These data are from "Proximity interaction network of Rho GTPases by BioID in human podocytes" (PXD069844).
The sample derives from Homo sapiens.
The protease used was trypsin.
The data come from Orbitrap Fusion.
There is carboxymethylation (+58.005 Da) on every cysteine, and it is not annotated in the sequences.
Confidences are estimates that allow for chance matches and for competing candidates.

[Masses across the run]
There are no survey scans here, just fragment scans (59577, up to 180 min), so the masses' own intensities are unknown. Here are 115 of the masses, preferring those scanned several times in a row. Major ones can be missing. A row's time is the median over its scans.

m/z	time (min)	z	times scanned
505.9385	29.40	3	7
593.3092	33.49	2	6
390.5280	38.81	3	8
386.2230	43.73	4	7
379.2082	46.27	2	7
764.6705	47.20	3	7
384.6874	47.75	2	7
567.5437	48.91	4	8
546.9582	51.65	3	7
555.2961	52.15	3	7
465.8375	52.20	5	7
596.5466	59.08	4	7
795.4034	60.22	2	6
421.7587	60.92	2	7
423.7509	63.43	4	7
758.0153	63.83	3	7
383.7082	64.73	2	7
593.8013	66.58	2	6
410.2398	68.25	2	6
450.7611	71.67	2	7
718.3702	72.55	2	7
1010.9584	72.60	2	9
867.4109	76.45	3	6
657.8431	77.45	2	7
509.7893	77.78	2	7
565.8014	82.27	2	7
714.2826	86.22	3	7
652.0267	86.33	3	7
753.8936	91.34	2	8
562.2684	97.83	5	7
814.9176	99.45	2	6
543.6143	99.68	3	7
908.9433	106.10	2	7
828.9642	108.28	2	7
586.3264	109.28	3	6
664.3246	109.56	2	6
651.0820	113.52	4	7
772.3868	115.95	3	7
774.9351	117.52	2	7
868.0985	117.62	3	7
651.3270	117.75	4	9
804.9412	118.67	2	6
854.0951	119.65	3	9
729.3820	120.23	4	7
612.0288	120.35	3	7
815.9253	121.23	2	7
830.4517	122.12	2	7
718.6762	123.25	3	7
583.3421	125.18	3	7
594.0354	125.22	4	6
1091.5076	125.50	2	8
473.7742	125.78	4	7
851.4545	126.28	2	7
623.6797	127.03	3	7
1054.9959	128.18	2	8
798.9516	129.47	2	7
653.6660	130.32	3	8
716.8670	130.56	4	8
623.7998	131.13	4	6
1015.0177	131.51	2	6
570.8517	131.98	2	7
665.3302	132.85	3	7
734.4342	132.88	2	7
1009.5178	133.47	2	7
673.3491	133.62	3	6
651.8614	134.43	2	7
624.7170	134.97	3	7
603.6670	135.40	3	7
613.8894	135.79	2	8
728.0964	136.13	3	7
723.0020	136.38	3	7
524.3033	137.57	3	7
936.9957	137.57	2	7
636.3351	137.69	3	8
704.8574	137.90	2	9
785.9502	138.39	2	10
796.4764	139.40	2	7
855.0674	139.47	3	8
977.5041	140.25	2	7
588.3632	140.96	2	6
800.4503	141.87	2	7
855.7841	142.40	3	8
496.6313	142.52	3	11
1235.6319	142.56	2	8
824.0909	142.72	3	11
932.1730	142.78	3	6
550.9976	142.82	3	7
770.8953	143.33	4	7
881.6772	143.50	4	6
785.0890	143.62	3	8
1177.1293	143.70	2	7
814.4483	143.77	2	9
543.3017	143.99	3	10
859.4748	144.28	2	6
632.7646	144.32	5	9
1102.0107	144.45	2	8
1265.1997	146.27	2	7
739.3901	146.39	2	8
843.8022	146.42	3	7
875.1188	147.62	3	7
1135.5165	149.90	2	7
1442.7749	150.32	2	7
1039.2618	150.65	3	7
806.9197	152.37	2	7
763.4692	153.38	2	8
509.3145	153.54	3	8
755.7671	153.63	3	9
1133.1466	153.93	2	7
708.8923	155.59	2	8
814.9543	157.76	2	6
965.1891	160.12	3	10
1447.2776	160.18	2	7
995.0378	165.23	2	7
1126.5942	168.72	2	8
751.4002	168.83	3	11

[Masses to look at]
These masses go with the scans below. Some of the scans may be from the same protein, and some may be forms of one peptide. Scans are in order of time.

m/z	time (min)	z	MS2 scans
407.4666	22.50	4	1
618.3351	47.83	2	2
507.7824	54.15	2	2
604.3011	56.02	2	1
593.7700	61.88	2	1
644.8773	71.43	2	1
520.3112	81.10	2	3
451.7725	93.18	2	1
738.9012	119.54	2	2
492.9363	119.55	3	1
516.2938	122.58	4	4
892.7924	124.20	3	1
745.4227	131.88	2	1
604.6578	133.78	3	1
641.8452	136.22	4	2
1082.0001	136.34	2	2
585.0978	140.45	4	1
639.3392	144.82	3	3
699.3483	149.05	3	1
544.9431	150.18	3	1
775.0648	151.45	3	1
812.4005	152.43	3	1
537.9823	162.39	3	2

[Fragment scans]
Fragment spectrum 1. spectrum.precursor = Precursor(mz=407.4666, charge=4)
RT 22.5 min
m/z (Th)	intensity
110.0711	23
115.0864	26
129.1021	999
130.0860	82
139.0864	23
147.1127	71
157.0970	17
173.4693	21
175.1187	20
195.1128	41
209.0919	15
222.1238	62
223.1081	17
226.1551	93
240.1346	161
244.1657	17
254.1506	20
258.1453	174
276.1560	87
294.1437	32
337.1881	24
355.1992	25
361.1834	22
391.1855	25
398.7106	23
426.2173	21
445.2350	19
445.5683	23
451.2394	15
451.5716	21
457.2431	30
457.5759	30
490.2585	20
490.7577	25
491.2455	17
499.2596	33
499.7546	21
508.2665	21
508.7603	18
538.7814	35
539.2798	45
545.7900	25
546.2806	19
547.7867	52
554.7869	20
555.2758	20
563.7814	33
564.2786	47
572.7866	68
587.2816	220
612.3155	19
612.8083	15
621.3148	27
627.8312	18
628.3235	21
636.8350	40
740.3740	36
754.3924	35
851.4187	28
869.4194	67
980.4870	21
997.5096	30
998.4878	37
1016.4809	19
Candidates: {"EKPKEERPNKDEK": "99%"}
Peak labels: 147.1127 = y1, 276.1560 = y2, 391.1855 = y3, 508.2665 = y8^2, 572.7866 = y9^2, 636.8350 = y10^2, 457.2431 = y11^3, 258.1453 = b2, 355.1992 = b3, 554.7869 = b9^2, 451.2394 = b11^3, 129.1021 = y1-H2O, 130.0860 = y1-NH3, 997.5096 = y8-H2O, 998.4878 = y8-NH3, 499.2596 = y8-H2O^2, 499.7546 = y8-NH3^2, 563.7814 = y9-H2O^2, 564.2786 = y9-NH3^2, 627.8312 = y10-H2O^2, 628.3235 = y10-NH3^2, 240.1346 = b2-H2O, 337.1881 = b3-H2O, 545.7900 = b9-H2O^2, 546.2806 = b9-NH3^2, 451.5716 = b11^3 iso1, 457.5759 = y11^3 iso1

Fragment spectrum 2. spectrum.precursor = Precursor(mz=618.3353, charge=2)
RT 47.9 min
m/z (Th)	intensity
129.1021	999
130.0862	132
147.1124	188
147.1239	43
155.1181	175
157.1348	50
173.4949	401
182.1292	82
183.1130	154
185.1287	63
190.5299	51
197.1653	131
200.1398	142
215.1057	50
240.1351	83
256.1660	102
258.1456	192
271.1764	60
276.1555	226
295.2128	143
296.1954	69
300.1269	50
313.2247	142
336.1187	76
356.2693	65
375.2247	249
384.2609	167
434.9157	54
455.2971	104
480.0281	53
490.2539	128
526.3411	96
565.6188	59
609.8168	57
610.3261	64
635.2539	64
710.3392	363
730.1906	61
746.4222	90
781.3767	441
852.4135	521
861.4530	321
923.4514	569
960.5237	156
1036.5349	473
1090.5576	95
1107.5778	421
Candidates: {"KALAAAGYDVEK": "99%"}
Peak labels: 147.1124 = y1, 276.1555 = y2, 375.2247 = y3, 490.2539 = y4, 710.3392 = y6, 781.3767 = y7, 852.4135 = y8, 923.4514 = y9, 1036.5349 = y10, 1107.5778 = y11, 200.1398 = b2, 313.2247 = b3, 384.2609 = b4, 455.2971 = b5, 526.3411 = b6, 746.4222 = b8, 861.4530 = b9, 960.5237 = b10, 129.1021 = y1-H2O, 130.0862 = y1-NH3, 258.1456 = y2-H2O, 1090.5576 = y11-NH3, 182.1292 = b2-H2O, 183.1130 = b2-NH3, 295.2128 = b3-H2O, 296.1954 = b3-NH3, 356.2693 = a4, 609.8168 = parent-NH3^2, 157.1348 = internal-AL-CO, 185.1287 = internal-AL, 215.1057 = internal-DV, 256.1660 = internal-ALA, 336.1187 = internal-GYD

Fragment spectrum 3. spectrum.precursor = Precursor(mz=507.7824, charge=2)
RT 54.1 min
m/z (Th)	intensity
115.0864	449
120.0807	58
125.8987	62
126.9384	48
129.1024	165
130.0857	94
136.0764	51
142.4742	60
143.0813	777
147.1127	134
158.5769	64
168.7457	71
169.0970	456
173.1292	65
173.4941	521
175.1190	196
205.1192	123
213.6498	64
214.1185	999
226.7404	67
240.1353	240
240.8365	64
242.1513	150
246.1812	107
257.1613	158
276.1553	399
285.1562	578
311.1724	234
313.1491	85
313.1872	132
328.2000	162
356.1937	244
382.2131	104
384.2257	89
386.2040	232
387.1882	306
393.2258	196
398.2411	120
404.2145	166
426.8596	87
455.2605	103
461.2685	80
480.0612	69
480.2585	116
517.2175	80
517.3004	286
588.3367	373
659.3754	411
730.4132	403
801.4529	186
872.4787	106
Candidates: {"AAAAAVVAAGDK": "99%"}
Peak labels: 147.1127 = y1, 659.3754 = y7, 730.4132 = y8, 801.4529 = y9, 872.4787 = y10, 143.0813 = b2, 214.1185 = b3, 285.1562 = b4, 356.1937 = b5, 455.2605 = b6, 129.1024 = y1-H2O, 130.0857 = y1-NH3, 115.0864 = a2, 257.1613 = a4, 328.2000 = a5, 242.1513 = internal-AAV, 313.1872 = internal-AAAV

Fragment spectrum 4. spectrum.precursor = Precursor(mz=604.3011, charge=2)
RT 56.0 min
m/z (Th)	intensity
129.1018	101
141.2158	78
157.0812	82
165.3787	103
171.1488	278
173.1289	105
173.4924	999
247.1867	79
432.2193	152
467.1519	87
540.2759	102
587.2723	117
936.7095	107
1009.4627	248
Candidates: {"VVAEVYDQER": "60%", "something else": "40%"}
Peak labels: 432.2193 = y3, 1009.4627 = y8, 171.1488 = a2

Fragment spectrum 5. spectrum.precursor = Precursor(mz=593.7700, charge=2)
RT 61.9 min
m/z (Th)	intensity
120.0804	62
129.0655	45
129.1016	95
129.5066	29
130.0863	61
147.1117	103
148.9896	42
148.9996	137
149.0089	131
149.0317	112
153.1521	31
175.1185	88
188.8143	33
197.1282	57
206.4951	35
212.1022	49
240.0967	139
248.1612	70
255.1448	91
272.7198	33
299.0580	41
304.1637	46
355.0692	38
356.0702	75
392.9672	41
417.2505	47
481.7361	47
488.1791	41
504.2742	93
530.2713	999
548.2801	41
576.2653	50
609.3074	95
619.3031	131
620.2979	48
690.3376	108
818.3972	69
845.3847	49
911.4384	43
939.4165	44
Candidates: {"(-17.03)-QQEQADSLER": "99%"}
Peak labels: 175.1185 = y1, 304.1637 = y2, 417.2505 = y3, 504.2742 = y4, 619.3031 = y5, 690.3376 = y6, 818.3972 = y7, 240.0967 = b2, 212.1022 = a2

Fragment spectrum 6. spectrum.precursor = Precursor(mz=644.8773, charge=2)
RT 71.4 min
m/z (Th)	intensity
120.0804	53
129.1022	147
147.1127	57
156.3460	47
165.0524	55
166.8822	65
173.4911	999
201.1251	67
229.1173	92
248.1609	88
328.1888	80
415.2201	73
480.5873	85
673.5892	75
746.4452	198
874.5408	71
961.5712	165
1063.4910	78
Candidates: {"(+27.99)-SLVSKGTLVQTK": "80%", "S(+27.99)LVSKGTLVQTK": "5%"}
Peak labels (best match): 147.1127 = y1, 248.1609 = y2, 746.4452 = y7, 874.5408 = y8, 961.5712 = y9, 229.1173 = b2, 328.1888 = b3, 415.2201 = b4, 129.1022 = y1-H2O, 201.1251 = a2

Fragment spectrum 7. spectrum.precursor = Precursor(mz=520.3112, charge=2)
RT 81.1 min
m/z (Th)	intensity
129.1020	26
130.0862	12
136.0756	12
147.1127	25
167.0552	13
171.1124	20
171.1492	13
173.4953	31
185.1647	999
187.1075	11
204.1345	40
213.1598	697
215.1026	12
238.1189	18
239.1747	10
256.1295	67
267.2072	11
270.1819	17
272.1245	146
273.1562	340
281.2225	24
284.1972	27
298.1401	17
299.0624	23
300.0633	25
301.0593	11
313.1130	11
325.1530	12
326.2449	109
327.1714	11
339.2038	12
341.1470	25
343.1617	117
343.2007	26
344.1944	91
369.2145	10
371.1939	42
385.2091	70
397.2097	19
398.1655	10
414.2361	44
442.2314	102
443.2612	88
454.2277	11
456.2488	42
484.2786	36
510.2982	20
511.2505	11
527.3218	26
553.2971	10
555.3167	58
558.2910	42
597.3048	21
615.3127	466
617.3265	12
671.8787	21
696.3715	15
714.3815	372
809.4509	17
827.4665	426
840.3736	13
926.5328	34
Candidates: {"LVLVGDAS(-18.01)VGK": "70%", "LVLVGD(-18.01)ASVGK": "15%", "something else": "15%"}
Peak labels (best match): 147.1127 = y1, 204.1345 = y2, 443.2612 = y5, 558.2910 = y6, 615.3127 = y7, 714.3815 = y8, 827.4665 = y9, 414.2361 = y9^2, 926.5328 = y10, 213.1598 = b2, 326.2449 = b3, 129.1020 = y1-H2O, 130.0862 = y1-NH3, 187.1075 = y2-NH3, 597.3048 = y7-H2O, 696.3715 = y8-H2O, 809.4509 = y9-H2O, 185.1647 = a2, 270.1819 = internal-LVG, 272.1245 = internal-VGD, 313.1130 = internal-GDAS(-18.01), 343.1617 = internal-VGDA, 385.2091 = internal-LVGD

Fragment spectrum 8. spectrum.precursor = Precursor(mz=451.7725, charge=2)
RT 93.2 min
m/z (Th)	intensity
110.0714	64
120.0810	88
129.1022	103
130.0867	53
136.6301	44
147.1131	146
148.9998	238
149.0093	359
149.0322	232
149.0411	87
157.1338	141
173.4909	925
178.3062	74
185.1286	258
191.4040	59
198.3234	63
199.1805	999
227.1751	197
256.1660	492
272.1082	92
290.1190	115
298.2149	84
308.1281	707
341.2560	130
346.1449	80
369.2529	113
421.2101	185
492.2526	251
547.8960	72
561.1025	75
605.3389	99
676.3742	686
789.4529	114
Candidates: {"LIALAICK": "99%"}
Peak labels: 147.1131 = y1, 308.1281 = y2, 421.2101 = y3, 492.2526 = y4, 605.3389 = y5, 676.3742 = y6, 789.4529 = y7, 227.1751 = b2, 298.2149 = b3, 129.1022 = y1-H2O, 130.0867 = y1-NH3, 290.1190 = y2-H2O, 199.1805 = a2, 157.1338 = internal-IA-CO, 185.1286 = internal-IA, 256.1660 = internal-ALA, 346.1449 = internal-AIC, 369.2529 = internal-IALA

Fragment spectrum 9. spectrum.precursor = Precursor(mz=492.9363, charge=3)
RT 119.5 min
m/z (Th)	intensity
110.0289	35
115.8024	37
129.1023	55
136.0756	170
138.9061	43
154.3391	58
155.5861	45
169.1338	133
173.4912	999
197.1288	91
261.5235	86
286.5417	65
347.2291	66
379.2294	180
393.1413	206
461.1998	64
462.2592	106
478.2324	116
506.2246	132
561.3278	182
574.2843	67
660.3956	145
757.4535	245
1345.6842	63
Candidates: {"YDNLITPVVDSLK": "99%"}
Peak labels: 347.2291 = y3, 462.2592 = y4, 561.3278 = y5, 660.3956 = y6, 757.4535 = y7, 379.2294 = y7^2, 393.1413 = b3, 506.2246 = b4, 129.1023 = y1-H2O, 478.2324 = a4, 169.1338 = internal-PV-CO, 197.1288 = internal-PV, 136.0756 = immonium Y

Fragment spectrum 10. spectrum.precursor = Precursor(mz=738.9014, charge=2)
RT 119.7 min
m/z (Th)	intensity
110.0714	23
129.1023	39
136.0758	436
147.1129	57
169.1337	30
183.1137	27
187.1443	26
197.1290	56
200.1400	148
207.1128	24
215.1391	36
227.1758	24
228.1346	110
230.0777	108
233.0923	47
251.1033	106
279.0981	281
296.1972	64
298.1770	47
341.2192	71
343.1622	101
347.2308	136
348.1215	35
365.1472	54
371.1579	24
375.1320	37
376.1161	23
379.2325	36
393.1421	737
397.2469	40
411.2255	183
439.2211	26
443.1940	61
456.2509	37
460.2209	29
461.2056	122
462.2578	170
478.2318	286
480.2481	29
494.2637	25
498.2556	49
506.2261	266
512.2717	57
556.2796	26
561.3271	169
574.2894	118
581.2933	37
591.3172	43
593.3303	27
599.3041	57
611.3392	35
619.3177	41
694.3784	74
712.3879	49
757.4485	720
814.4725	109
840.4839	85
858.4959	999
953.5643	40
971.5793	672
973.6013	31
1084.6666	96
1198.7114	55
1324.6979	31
Same neutral mass as scan 9, at another charge and at about the same time. Recurring here: scan 9's b3, b4, y3, y4, y5 and y7.
Candidates: {"YDNLITPVVDSLK": "99%"}
Peak labels: 147.1129 = y1, 347.2308 = y3, 462.2578 = y4, 561.3271 = y5, 757.4485 = y7, 858.4959 = y8, 971.5793 = y9, 1084.6666 = y10, 1198.7114 = y11, 279.0981 = b2, 393.1421 = b3, 506.2261 = b4, 129.1023 = y1-H2O, 840.4839 = y8-H2O, 953.5643 = y9-H2O, 375.1320 = b3-H2O, 376.1161 = b3-NH3, 251.1033 = a2, 365.1472 = a3, 478.2318 = a4, 169.1337 = internal-PV-CO, 187.1443 = internal-IT-CO, 197.1290 = internal-PV, 200.1400 = internal-NL-CO, 215.1391 = internal-IT, 227.1758 = internal-LI, 228.1346 = internal-NL, 230.0777 = internal-DN, 296.1972 = internal-PVV, 298.1770 = internal-TPV, 341.2192 = internal-NLI, 343.1622 = internal-DNL, 397.2469 = internal-TPVV, 411.2255 = internal-PVVD, 456.2509 = internal-DNLI, 498.2556 = internal-PVVDS, 611.3392 = internal-PVVDSL, 136.0758 = immonium Y

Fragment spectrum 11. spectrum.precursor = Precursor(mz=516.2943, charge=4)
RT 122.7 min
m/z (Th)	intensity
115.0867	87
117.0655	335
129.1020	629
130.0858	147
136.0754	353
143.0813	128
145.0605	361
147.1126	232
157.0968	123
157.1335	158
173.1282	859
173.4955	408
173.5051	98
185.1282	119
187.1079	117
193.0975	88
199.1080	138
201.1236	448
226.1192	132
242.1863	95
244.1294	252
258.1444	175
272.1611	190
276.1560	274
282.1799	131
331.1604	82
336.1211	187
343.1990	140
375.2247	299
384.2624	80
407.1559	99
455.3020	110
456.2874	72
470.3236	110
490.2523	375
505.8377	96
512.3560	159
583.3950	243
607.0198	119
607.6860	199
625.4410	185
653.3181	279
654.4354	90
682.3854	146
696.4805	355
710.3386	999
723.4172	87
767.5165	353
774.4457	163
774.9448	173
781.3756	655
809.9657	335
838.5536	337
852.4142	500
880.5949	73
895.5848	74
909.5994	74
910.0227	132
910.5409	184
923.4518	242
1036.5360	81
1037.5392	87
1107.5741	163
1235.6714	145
Compared with scan 2, this peptide measures about 826.49 Da heavier. Recurring here: scan 2's y3, y4, y6, y7, y8, y9, y10 and y11.
Candidates: {"SGVSLAALKKALAAAGYDVEK": "99%"}
Peak labels: 147.1126 = y1, 276.1560 = y2, 375.2247 = y3, 490.2523 = y4, 653.3181 = y5, 710.3386 = y6, 781.3756 = y7, 852.4142 = y8, 923.4518 = y9, 1036.5360 = y10, 1107.5741 = y11, 1235.6714 = y12, 682.3854 = y13^2, 774.4457 = y15^2, 809.9657 = y16^2, 910.0227 = y18^2, 607.0198 = y18^3, 145.0605 = b2, 244.1294 = b3, 331.1604 = b4, 129.1020 = y1-H2O, 130.0858 = y1-NH3, 258.1444 = y2-H2O, 226.1192 = b3-H2O, 117.0655 = a2, 115.0867 = internal-AA-CO, 143.0813 = internal-AA, 157.0968 = internal-GV, 157.1335 = internal-LA-CO, 173.1282 = internal-SL-CO, 185.1282 = internal-LA, 187.1079 = internal-VS, 201.1236 = internal-SL, 242.1863 = internal-LK, 272.1611 = internal-SLA, 336.1211 = internal-GYD, 343.1990 = internal-SLAA, 384.2624 = internal-AALK, 407.1559 = internal-AGYD, 136.0754 = immonium Y, 774.9448 = y15^2 iso1, 1037.5392 = y10 iso1

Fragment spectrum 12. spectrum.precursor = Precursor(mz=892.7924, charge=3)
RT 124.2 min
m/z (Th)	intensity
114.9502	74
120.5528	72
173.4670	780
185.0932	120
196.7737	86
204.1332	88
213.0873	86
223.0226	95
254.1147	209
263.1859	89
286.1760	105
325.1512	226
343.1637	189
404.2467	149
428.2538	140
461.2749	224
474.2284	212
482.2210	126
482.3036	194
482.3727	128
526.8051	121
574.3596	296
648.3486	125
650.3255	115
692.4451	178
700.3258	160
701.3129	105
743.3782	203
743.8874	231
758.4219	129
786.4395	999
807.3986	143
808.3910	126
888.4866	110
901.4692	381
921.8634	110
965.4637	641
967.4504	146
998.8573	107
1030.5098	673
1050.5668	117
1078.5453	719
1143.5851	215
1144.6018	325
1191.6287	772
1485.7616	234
Candidates: {"KYDLESASAILPSSAIEDPDLGSLGK": "90%"}
Peak labels: 204.1332 = y2, 404.2467 = y4, 461.2749 = y5, 574.3596 = y6, 786.4395 = y8, 901.4692 = y9, 1030.5098 = y10, 1143.5851 = y11, 1485.7616 = y15, 743.3782 = y15^2, 807.3986 = b7, 965.4637 = b9, 1078.5453 = b10, 1191.6287 = b11, 474.2284 = b9-H2O^2, 185.0932 = internal-PS, 213.0873 = internal-DP, 343.1637 = internal-PSSA

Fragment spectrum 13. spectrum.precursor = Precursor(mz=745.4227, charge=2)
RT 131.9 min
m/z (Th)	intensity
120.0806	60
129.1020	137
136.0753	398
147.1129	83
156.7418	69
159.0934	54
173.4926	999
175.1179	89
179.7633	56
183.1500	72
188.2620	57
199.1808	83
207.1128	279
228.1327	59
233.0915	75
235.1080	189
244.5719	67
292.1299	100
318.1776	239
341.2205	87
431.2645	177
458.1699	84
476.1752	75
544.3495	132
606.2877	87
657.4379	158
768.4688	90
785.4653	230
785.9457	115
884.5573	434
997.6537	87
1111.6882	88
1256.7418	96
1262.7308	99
Candidates: {"YAGSNIVQLLIGNK": "99%"}
Peak labels: 147.1129 = y1, 318.1776 = y3, 431.2645 = y4, 544.3495 = y5, 657.4379 = y6, 884.5573 = y8, 997.6537 = y9, 1111.6882 = y10, 235.1080 = b2, 292.1299 = b3, 606.2877 = b6, 129.1020 = y1-H2O, 768.4688 = y7-NH3, 476.1752 = b5-NH3, 207.1128 = a2, 228.1327 = internal-NI, 341.2205 = internal-IVQ, 136.0753 = immonium Y

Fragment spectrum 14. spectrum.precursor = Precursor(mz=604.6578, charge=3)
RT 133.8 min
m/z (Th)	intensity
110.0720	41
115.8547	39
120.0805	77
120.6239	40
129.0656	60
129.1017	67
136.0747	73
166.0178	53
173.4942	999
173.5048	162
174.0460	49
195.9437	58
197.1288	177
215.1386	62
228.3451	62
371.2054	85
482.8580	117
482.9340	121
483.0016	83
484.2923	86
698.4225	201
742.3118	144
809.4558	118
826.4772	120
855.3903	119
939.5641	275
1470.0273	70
Candidates: {"QLEDCLILQTLLHSK": "90%"}
Peak labels: 371.2054 = y3, 484.2923 = y4, 698.4225 = y6, 826.4772 = y7, 939.5641 = y8, 129.1017 = y1-H2O, 809.4558 = y7-NH3, 742.3118 = b6-H2O, 855.3903 = b7-H2O, 110.0720 = immonium H

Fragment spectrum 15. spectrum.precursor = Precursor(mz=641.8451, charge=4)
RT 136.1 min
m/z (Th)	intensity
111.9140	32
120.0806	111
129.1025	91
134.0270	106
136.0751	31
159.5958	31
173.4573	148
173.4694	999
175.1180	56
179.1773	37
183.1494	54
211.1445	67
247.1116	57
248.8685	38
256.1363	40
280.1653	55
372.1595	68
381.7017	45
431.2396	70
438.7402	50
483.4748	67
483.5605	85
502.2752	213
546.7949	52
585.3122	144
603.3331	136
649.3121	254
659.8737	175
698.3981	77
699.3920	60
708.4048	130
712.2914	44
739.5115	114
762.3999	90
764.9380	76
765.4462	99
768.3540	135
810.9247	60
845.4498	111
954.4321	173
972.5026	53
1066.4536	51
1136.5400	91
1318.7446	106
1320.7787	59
Candidates: {"LKDALLDHDLALPLCLLM(+15.99)AQQR": "90%"}
Peak labels: 175.1180 = y1, 431.2396 = y3, 502.2752 = y4, 649.3121 = y5, 762.3999 = y6, 381.7017 = y6^2, 603.3331 = b11^2, 1318.7446 = b12, 659.8737 = b12^2, 708.4048 = b13^2, 764.9380 = b14^2, 845.4498 = b15^2, 585.3122 = y5-CH4SO, 698.3981 = y6-CH4SO, 972.5026 = y8-CH4SO, 699.3920 = b13-H2O^2, 372.1595 = internal-PLC, 765.4462 = b14^2 iso1

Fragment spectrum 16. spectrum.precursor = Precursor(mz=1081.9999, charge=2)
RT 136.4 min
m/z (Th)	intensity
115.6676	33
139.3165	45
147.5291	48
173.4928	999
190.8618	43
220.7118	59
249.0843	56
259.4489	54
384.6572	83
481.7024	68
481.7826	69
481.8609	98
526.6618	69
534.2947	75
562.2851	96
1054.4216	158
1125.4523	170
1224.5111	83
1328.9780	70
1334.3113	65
Candidates: {"VFSDIIYTVASCTENEASR": "60%", "something else": "40%"}
Peak labels: 1054.4216 = y9, 1125.4523 = y10, 1224.5111 = y11, 562.2851 = b5, 534.2947 = a5

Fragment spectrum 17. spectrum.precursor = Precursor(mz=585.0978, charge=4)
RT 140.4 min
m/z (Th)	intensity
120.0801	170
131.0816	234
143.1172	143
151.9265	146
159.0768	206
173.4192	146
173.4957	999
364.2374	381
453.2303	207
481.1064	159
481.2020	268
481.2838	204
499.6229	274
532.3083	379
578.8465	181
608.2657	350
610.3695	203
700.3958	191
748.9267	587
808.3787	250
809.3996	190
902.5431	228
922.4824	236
Candidates: {"LHIPVIAPPPSLAEPLKELFR": "60%", "something else": "40%"}
Peak labels: 902.5431 = y7, 700.3958 = y12^2, 748.9267 = y13^2, 499.6229 = y13^3, 364.2374 = b3, 120.0801 = immonium F

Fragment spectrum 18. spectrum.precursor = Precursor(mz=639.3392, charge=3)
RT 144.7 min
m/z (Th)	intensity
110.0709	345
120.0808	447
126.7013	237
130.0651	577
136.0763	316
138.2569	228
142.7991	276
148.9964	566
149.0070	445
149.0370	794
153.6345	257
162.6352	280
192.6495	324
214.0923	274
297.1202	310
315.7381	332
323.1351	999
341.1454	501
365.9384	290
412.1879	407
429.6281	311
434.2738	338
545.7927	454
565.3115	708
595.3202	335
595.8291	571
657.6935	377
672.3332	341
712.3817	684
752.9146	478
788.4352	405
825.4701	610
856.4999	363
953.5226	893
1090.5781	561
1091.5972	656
Candidates: {"(-17.03)-QTQATTLVHQIFGGYLR": "99%"}
Peak labels: 565.3115 = y5, 712.3817 = y6, 825.4701 = y7, 953.5226 = y8, 1090.5781 = y9, 545.7927 = y9^2, 595.3202 = y10^2, 752.9146 = y13^2, 788.4352 = y14^2, 341.1454 = b3, 412.1879 = b4, 323.1351 = b3-H2O, 110.0709 = immonium H, 120.0808 = immonium F, 136.0763 = immonium Y

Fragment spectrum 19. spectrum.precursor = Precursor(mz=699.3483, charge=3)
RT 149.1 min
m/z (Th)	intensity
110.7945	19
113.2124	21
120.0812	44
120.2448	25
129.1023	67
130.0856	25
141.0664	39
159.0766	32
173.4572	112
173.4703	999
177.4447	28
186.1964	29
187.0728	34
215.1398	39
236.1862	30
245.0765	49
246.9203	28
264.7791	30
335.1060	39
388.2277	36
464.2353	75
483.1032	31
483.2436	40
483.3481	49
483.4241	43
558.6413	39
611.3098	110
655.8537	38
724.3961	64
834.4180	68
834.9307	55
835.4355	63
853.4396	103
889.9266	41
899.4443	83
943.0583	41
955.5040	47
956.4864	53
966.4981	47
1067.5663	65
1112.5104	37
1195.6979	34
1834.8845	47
Candidates: {"ADIEDELDKTIELFSTEK": "99%"}
Peak labels: 464.2353 = y4, 611.3098 = y5, 724.3961 = y6, 853.4396 = y7, 966.4981 = y8, 1067.5663 = y9, 655.8537 = y11^2, 834.4180 = y14^2, 955.5040 = y16^2, 187.0728 = b2, 129.1023 = y1-H2O, 130.0856 = y1-NH3, 835.4355 = y7-H2O, 889.9266 = y15-H2O^2, 1112.5104 = b10-H2O, 159.0766 = a2, 120.0812 = immonium F

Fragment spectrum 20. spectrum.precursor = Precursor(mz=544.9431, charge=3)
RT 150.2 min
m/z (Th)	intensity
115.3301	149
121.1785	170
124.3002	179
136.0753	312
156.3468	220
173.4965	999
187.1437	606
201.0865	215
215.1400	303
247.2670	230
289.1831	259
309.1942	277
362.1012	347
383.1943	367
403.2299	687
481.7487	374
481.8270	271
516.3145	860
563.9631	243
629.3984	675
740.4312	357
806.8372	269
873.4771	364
Candidates: {"TIAECLADELINAAK": "90%"}
Peak labels: 289.1831 = y3, 403.2299 = y4, 516.3145 = y5, 629.3984 = y6, 873.4771 = y8, 215.1400 = b2, 740.4312 = y7-H2O, 187.1437 = a2, 201.0865 = internal-AE, 362.1012 = internal-AEC

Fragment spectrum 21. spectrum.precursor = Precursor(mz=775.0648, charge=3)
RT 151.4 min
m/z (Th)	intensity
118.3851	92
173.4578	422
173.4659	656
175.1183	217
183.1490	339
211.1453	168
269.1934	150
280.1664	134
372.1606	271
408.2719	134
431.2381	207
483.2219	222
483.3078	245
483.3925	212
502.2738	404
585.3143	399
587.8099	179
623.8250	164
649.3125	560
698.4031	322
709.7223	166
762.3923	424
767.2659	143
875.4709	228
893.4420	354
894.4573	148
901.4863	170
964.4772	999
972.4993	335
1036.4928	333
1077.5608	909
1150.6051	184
Against scan 15, the neutral mass is about 241.18 Da lighter. Shared peaks include scan 15's y1, y3, y4, y5 and y6. Moved by the same mass, divided by the ion's charge: that scan's b12 to 1077.5608 (b10 here), b13^2 to 587.8099 (b11^2 here).
Candidates: {"DALLDHDLALPLCLLM(+15.99)AQQR": "99%"}
Peak labels: 175.1183 = y1, 431.2381 = y3, 502.2738 = y4, 649.3125 = y5, 762.3923 = y6, 875.4709 = y7, 1036.4928 = y8, 623.8250 = y10^2, 893.4420 = b8, 964.4772 = b9, 1077.5608 = b10, 587.8099 = b11^2, 585.3143 = y5-CH4SO, 972.4993 = y8-CH4SO, 183.1490 = internal-LP-CO, 211.1453 = internal-LP, 372.1606 = internal-PLC

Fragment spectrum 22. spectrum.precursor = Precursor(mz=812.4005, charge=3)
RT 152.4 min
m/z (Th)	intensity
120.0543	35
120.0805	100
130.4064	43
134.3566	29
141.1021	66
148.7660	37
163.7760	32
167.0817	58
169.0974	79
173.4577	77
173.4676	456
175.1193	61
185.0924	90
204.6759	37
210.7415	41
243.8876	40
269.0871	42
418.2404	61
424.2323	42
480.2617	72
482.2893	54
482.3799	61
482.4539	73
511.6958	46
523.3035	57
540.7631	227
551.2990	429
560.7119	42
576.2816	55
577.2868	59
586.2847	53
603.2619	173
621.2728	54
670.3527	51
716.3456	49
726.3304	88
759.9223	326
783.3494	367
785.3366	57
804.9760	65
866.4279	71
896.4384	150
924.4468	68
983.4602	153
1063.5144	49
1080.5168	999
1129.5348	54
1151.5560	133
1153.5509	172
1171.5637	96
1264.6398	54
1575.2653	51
Candidates: {"APPWVPAM(+15.99)GFTLAPSLGCFVGSR": "99%"}
Peak labels: 175.1193 = y1, 418.2404 = y4, 726.3304 = y6, 783.3494 = y7, 896.4384 = y8, 983.4602 = y9, 1080.5168 = y10, 540.7631 = y10^2, 1151.5560 = y11, 576.2816 = y11^2, 1264.6398 = y12, 169.0974 = b2, 551.2990 = b5, 866.4279 = b8, 1171.5637 = b11, 1153.5509 = b11-H2O, 141.1021 = a2, 523.3035 = a5, 167.0817 = internal-PS-H2O, 185.0924 = internal-PS, 480.2617 = internal-PPWV, 621.2728 = internal-PAM(+15.99)GFT, 120.0805 = immonium F

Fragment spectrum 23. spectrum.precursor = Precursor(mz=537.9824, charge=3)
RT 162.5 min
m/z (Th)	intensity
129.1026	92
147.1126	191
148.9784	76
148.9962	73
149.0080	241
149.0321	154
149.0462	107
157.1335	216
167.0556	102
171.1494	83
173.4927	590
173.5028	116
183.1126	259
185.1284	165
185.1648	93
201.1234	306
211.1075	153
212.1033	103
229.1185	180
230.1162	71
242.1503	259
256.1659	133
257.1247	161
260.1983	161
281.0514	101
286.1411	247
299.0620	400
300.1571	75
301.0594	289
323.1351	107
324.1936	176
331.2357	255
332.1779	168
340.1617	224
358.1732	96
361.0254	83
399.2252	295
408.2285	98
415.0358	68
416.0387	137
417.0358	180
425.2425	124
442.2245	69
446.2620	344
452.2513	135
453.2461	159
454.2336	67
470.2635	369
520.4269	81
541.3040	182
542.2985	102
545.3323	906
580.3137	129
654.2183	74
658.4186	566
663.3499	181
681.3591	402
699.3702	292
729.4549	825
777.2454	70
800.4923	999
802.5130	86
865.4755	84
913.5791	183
Candidates: {"EVIQQTLAAIVDAIK": "99%"}
Peak labels: 147.1126 = y1, 260.1983 = y2, 331.2357 = y3, 446.2620 = y4, 545.3323 = y5, 658.4186 = y6, 729.4549 = y7, 800.4923 = y8, 913.5791 = y9, 229.1185 = b2, 470.2635 = b4, 699.3702 = b6, 129.1026 = y1-H2O, 211.1075 = b2-H2O, 324.1936 = b3-H2O, 452.2513 = b4-H2O, 580.3137 = b5-H2O, 681.3591 = b6-H2O, 865.4755 = b8-H2O, 201.1234 = a2, 157.1335 = internal-LA-CO, 185.1284 = internal-LA, 212.1033 = internal-QT-H2O, 230.1162 = internal-QT, 242.1503 = internal-IQ, 256.1659 = internal-LAA, 257.1247 = internal-QQ, 286.1411 = internal-VDA, 300.1571 = internal-DAI, 340.1617 = internal-QQT-H2O, 358.1732 = internal-QQT, 399.2252 = internal-AIVD

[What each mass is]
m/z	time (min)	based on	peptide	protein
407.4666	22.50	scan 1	EKPKEERPNKDEK	THOC2
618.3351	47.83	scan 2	KALAAAGYDVEK	H1-4 (or a close relative)
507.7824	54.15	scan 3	AAAAAVVAAGDK	PUF60
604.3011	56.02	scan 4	VVAEVYDQER (uncertain)	PUF60, if the peptide is right
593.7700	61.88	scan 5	(-17.03)-QQEQADSLER	NUMA1
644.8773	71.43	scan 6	(+27.99)-SLVSKGTLVQTK (site uncertain)	H1-4 (or a close relative)
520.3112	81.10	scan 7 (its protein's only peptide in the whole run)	LVLVGDAS(-18.01)VGK (site uncertain)	RAB43 (rests on one peptide)
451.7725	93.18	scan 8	LIALAICK	THOC2
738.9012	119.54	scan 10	YDNLITPVVDSLK	THOC2
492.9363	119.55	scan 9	YDNLITPVVDSLK	THOC2
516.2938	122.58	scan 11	SGVSLAALKKALAAAGYDVEK	H1-4 (or a close relative)
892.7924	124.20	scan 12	KYDLESASAILPSSAIEDPDLGSLGK	RAB11FIP5
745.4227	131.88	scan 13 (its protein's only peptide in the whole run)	YAGSNIVQLLIGNK	RAB43 (rests on one peptide)
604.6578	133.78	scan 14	QLEDCLILQTLLHSK	RAB3GAP2
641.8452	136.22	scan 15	LKDALLDHDLALPLCLLM(+15.99)AQQR	THOC2
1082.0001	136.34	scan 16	VFSDIIYTVASCTENEASR (uncertain)	THOC2, if the peptide is right
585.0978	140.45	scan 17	LHIPVIAPPPSLAEPLKELFR (uncertain)	ANKRD11, if the peptide is right
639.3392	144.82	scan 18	(-17.03)-QTQATTLVHQIFGGYLR	USP36
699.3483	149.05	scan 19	ADIEDELDKTIELFSTEK	ANKRD11
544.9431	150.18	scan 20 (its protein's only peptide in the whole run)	TIAECLADELINAAK	RPS5 (rests on one peptide)
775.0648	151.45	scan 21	DALLDHDLALPLCLLM(+15.99)AQQR	THOC2
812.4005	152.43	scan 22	APPWVPAM(+15.99)GFTLAPSLGCFVGSR	TSPO
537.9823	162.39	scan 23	EVIQQTLAAIVDAIK	ANKRD11

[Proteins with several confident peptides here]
- Scans 1, 8, 9, 10, 15 and 21: 5 peptides of THO complex subunit 2 (THOC2, Q8NI27). These scans cover residues 378-385, 590-602, 729-750 and 1301-1313 of its 1593 residues. Scan 16 may belong here too.
- Scans 2, 6 and 11: 3 peptides of Histone H1.4 (H1-4, P10412). These scans cover residues 55-75 and 86-97 of its 219 residues. Each could also come from a close relative.
- Scans 7 and 13: 2 peptides of Ras-related protein Rab-43 (RAB43, Q86YS6). These scans cover residues 21-31 and 119-132 of its 212 residues.
- Scans 19 and 23: 2 peptides of Ankyrin repeat domain-containing protein 11 (ANKRD11, Q6UB99). These scans cover residues 1410-1427 and 2409-2423 of its 2663 residues. Scan 17 may belong here too.